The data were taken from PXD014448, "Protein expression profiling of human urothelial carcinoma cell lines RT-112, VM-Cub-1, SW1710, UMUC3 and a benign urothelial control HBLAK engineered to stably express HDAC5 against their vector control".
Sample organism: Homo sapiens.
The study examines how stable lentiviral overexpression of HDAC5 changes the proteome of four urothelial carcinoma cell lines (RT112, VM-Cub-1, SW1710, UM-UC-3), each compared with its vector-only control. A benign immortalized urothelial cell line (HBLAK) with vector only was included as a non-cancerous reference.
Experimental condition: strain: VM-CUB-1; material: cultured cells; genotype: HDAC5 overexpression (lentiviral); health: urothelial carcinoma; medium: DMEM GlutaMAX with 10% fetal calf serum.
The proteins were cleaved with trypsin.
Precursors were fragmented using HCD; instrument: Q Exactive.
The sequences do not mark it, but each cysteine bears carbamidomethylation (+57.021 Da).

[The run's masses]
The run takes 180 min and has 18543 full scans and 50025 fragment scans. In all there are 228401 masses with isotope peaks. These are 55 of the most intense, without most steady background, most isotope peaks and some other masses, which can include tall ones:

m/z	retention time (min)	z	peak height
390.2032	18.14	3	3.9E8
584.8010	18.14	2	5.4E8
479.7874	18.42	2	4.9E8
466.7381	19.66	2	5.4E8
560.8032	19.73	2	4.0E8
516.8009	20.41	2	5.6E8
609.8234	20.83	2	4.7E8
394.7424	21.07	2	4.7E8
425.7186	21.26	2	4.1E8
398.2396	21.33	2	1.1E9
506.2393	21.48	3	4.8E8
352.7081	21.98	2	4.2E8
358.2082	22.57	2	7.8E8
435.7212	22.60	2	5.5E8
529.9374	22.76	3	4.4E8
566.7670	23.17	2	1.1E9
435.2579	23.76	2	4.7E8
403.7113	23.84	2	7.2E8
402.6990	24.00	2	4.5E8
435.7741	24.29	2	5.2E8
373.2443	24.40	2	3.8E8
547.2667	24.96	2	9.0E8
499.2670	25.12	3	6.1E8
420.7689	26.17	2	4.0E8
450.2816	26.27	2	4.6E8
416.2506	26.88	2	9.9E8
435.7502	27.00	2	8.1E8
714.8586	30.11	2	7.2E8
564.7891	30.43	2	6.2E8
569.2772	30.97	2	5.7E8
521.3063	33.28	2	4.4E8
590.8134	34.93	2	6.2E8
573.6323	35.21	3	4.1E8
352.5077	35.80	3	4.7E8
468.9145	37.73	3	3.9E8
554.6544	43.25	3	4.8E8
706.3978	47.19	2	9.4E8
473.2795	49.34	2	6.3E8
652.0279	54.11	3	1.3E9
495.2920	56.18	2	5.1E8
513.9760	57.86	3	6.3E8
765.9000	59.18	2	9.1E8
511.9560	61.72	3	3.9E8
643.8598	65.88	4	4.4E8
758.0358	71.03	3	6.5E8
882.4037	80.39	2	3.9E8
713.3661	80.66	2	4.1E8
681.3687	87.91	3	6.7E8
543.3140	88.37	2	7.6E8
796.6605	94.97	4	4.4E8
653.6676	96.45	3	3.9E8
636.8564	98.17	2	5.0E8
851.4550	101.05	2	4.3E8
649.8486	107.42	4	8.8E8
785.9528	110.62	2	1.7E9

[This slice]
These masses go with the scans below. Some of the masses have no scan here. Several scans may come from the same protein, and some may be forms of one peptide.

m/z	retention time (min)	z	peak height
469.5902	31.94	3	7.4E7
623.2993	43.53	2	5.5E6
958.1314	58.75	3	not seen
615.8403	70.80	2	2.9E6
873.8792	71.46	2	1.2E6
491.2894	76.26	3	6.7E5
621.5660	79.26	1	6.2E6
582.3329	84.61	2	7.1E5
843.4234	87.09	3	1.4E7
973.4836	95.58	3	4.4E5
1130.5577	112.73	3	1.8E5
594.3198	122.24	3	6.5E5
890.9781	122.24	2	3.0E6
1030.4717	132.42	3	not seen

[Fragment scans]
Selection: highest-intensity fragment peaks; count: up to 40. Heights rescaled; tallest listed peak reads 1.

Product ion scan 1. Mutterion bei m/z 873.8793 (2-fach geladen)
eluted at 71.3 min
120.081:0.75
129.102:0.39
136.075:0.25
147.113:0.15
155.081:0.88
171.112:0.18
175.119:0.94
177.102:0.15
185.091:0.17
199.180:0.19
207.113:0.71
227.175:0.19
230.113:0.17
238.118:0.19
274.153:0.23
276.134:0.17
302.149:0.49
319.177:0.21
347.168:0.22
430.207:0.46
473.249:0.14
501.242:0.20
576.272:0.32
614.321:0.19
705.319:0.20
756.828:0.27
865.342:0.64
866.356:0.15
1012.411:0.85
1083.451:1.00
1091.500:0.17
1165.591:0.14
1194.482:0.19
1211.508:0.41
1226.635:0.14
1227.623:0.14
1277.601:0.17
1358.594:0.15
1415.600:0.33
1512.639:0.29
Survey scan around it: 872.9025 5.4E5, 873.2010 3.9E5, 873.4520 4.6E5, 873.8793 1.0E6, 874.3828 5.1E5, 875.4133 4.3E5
Best candidate: SFPGFQAFCETQGDR (prob. 0.99)
Marked peaks: 175.119 is y1, 347.168 is y3, 576.272 is y5, 705.319 is y6, 865.342 is y7, 1012.411 is y8, 1083.451 is y9, 1211.508 is y10, 1358.594 is y11, 1415.600 is y12, 1512.639 is y13, 756.828 is y13++, 1194.482 is y10-NH3, 207.113 is a2, 155.081 is int PG, 230.113 is int TQ, 276.134 is int FQ, 302.149 is int FPG, 430.207 is int PGFQ, 501.242 is int PGFQA, 120.081 is Imm-F

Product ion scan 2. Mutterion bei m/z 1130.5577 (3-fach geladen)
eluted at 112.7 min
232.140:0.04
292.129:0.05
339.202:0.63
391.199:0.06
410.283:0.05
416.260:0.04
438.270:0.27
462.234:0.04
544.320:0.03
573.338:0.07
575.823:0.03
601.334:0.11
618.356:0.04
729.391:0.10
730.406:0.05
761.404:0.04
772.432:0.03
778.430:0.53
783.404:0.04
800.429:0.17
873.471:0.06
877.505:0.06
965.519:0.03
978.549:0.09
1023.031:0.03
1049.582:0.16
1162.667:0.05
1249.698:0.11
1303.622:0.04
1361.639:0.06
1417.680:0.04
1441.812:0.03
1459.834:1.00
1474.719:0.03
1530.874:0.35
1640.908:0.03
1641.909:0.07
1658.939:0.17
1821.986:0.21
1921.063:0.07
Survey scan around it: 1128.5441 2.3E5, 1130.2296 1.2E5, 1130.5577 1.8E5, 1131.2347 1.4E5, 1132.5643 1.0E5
Best candidate: QVDVLIDTCQGDDALPNGLDVTFEVTELRR as its M+1 isotope (prob. 0.50); else QVDVLIDTCQ(deam)GDDALPNGLDVTFEVTELRR (prob. 0.25)
Marked peaks under the best match: 573.338 is y4, 1049.582 is y8, 575.823 is y9++, 1249.698 is y10, 873.471 is y15++, 965.519 is y17++, 1023.031 is y18++, 1303.622 is y23++, 1417.680 is y25++, 730.406 is y12-H2O++

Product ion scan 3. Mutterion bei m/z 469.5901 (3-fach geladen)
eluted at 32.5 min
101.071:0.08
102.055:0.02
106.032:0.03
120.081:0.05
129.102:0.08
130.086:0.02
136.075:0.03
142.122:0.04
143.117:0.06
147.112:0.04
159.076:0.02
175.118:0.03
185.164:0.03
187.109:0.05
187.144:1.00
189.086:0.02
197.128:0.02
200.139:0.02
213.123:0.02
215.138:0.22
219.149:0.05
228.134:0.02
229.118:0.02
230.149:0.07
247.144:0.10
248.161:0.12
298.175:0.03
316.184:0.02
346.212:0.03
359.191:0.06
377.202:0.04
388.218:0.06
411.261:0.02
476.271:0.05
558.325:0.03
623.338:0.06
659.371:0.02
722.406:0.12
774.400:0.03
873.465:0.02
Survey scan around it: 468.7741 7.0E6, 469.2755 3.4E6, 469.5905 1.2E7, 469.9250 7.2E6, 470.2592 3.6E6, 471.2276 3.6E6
Best candidate: unassigned

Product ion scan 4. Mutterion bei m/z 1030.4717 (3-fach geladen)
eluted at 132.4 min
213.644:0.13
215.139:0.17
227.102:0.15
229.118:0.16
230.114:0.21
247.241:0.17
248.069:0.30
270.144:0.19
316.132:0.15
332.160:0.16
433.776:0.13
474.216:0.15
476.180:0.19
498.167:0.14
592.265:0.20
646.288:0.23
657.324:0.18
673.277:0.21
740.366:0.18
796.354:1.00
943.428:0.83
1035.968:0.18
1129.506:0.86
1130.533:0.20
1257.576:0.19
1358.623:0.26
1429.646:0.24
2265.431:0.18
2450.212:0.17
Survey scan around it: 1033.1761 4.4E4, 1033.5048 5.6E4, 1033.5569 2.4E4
Best candidate: SCIDAVEIDPSMLEVATQWFGFSQSDR as its M+1 isotope (prob. 0.90)
Marked peaks: 592.265 is y5, 796.354 is y7, 943.428 is y8, 1129.506 is y9, 1257.576 is y10, 1358.623 is y11, 1429.646 is y12, 248.069 is b2, 476.180 is b4, 646.288 is b6, 229.118 is int ID, 230.114 is int TQ, 316.132 is int PSM, 657.324 is int PSMLEV

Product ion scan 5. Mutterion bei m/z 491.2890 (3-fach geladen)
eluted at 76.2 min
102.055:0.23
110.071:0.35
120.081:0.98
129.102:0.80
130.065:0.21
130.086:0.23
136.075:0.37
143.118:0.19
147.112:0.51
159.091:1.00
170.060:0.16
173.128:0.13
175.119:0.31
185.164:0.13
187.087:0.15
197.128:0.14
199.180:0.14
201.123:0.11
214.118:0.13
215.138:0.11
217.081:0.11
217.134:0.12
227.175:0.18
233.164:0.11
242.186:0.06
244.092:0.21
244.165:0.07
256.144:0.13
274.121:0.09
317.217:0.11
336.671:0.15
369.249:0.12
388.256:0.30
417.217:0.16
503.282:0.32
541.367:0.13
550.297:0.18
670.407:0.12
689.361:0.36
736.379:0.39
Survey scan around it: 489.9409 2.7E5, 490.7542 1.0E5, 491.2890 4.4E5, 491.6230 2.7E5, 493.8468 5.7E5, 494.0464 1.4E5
Best candidate: LKLVSELWDAGIK (prob. 0.99)
Marked peaks: 147.112 is y1, 317.217 is y3, 388.256 is y4, 503.282 is y5, 689.361 is y6, 242.186 is b2, 541.367 is b5, 670.407 is b6, 129.102 is y1-H2O, 130.086 is y1-NH3, 336.671 is y6-NH3++, 550.297 is y10-H2O++, 244.092 is int DAG, 102.055 is Imm-E, 159.091 is Imm-W

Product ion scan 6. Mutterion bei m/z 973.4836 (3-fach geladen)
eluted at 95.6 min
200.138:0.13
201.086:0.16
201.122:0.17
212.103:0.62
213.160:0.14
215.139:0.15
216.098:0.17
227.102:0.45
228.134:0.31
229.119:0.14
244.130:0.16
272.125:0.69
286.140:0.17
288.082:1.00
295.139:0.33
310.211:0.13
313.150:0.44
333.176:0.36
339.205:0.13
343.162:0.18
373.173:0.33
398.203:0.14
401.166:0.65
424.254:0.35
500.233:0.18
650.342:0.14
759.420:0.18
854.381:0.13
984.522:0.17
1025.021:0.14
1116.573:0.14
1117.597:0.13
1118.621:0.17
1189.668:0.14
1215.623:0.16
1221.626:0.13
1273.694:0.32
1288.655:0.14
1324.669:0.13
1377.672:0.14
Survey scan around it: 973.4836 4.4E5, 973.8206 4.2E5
Best candidate: GDVAEGDLIEHFSQFGTVEKAEIIADK (prob. 0.60)
Marked peaks: 333.176 is y3, 759.420 is y7, 1273.694 is y12, 1025.021 is y18++, 1288.655 is y23++, 272.125 is b3, 343.162 is b4, 1215.623 is y22-NH3++, 1377.672 is b26-H2O++, 244.130 is a3, 286.140 is int DVA

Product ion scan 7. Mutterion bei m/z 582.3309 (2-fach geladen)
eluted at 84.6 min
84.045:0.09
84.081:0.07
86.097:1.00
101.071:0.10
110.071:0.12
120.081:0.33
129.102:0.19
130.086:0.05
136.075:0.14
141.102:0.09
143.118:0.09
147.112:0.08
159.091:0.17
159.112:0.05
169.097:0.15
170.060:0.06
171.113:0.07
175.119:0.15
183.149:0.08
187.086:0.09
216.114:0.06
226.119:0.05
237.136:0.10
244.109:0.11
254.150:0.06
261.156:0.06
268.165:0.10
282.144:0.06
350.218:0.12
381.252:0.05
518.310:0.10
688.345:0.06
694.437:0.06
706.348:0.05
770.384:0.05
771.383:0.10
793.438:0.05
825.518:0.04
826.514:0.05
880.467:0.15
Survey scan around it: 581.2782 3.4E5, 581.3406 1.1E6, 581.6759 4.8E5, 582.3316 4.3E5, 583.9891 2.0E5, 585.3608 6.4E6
Best candidate: LGISFQPVFR (prob. 0.99)
Marked peaks: 175.119 is y1, 518.310 is y4, 793.438 is y6, 880.467 is y7, 171.113 is b2, 143.118 is a2, 226.119 is int QP, 84.045 is Imm-Q-NH3, 86.097 is Imm-L/I, 101.071 is Imm-Q, 120.081 is Imm-F

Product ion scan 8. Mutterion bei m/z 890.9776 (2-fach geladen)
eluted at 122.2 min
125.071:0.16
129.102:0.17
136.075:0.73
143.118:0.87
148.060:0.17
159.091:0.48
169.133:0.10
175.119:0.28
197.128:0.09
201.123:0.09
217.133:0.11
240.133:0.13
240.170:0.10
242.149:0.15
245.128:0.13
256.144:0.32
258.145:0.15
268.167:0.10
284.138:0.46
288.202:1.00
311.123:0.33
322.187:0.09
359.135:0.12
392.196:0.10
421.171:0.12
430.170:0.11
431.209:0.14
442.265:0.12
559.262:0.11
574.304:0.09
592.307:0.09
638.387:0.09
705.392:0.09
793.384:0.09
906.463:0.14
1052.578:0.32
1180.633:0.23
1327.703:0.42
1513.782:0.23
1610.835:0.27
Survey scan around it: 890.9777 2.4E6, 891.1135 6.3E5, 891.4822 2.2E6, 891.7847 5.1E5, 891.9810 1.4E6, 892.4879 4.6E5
Best candidate: EKLAPVPFFSLLQYE (prob. 0.90)
Marked peaks: 148.060 is y1, 311.123 is y2, 258.145 is b2, 442.265 is b4, 638.387 is b6, 421.171 is y3-H2O, 240.133 is b2-H2O, 136.075 is Imm-Y

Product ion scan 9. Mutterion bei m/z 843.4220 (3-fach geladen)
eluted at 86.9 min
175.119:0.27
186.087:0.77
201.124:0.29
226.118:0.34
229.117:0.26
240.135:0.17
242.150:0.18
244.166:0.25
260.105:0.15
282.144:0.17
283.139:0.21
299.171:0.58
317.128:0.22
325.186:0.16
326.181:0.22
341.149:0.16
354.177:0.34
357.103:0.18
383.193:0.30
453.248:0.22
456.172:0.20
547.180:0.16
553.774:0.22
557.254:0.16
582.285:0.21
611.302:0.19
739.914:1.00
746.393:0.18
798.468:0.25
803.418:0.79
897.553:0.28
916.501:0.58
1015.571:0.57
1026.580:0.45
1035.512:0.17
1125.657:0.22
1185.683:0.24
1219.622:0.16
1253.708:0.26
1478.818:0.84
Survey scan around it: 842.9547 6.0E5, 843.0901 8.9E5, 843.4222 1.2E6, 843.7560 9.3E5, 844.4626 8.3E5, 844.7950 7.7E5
Best candidate: DDILHDTSLTQKDQGQGLEEKR as its M+2 isotope (prob. 0.60)
Marked peaks: 175.119 is y1, 916.501 is y8, 1035.512 is y18++, 611.302 is b11-H2O++

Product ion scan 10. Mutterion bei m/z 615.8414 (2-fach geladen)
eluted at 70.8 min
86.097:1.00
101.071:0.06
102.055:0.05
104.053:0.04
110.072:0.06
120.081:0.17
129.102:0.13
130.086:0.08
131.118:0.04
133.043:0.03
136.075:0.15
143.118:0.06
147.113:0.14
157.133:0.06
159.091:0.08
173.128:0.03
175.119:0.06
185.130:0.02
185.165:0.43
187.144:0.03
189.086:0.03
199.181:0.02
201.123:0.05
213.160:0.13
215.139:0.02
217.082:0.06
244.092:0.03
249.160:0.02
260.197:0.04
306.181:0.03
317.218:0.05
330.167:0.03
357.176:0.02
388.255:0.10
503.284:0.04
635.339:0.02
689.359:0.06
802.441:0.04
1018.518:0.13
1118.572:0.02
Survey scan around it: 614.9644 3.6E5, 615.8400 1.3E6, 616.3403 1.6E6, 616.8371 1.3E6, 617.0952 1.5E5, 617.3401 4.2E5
Compared with scan 5, this peptide measures about 241.18 Da lighter. Recurring here: scan 5's y1, y3, y4, y5 and y6.
Best candidate: LVSELWDAGIK (prob. 0.99)
Marked peaks: 147.113 is y1, 260.197 is y2, 317.218 is y3, 388.255 is y4, 503.284 is y5, 689.359 is y6, 802.441 is y7, 1018.518 is y9, 213.160 is b2, 129.102 is y1-H2O, 130.086 is y1-NH3, 185.165 is a2, 189.086 is int SE-CO, 217.082 is int SE, 244.092 is int DAG, 330.167 is int SEL, 357.176 is int DAGI, 86.097 is Imm-L/I, 102.055 is Imm-E, 159.091 is Imm-W

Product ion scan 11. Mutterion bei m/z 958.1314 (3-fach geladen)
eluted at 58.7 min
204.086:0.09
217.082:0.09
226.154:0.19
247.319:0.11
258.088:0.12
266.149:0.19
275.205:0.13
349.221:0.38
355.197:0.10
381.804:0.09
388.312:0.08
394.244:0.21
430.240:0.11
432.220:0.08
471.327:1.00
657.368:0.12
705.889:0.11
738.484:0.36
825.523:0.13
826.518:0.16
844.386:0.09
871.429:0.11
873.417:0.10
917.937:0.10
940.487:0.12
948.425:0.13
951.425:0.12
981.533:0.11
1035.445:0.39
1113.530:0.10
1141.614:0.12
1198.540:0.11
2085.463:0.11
Best candidate: AKEVSYNALASHIISEDGDNPEVGEAR as its M+1 isotope (prob. 0.60)
Marked peaks: 432.220 is y4, 266.149 is y5++, 871.429 is y8, 948.425 is y18++

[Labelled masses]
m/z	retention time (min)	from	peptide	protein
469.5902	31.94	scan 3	not assigned	-
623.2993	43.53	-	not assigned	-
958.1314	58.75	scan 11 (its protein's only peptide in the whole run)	AKEVSYNALASHIISEDGDNPEVGEAR as its M+1 isotope (uncertain)	PAXIP1, if the peptide is right (rests on one peptide)
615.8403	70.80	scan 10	LVSELWDAGIK	HARS1
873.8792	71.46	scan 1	SFPGFQAFCETQGDR	EXOSC10
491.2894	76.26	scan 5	LKLVSELWDAGIK	HARS1
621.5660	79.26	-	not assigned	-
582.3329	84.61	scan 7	LGISFQPVFR	KNTC1
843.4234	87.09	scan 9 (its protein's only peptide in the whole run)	DDILHDTSLTQKDQGQGLEEKR as its M+2 isotope (uncertain)	CMYA5, if the peptide is right (rests on one peptide)
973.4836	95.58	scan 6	GDVAEGDLIEHFSQFGTVEKAEIIADK (uncertain)	HNRNPA0, if the peptide is right
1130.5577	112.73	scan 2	QVDVLIDTCQGDDALPNGLDVTFEVTELRR as its M+1 isotope (uncertain)	SAMM50, if the peptide is right
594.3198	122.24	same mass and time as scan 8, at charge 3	EKLAPVPFFSLLQYE	APRT
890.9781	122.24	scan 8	EKLAPVPFFSLLQYE	APRT
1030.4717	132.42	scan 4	SCIDAVEIDPSMLEVATQWFGFSQSDR as its M+1 isotope	METTL13

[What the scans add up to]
- Scans 5 and 10: 2 peptides of Histidine--tRNA ligase, cytoplasmic (HARS1, P12081). These scans cover residues 425-437 of its 509 residues.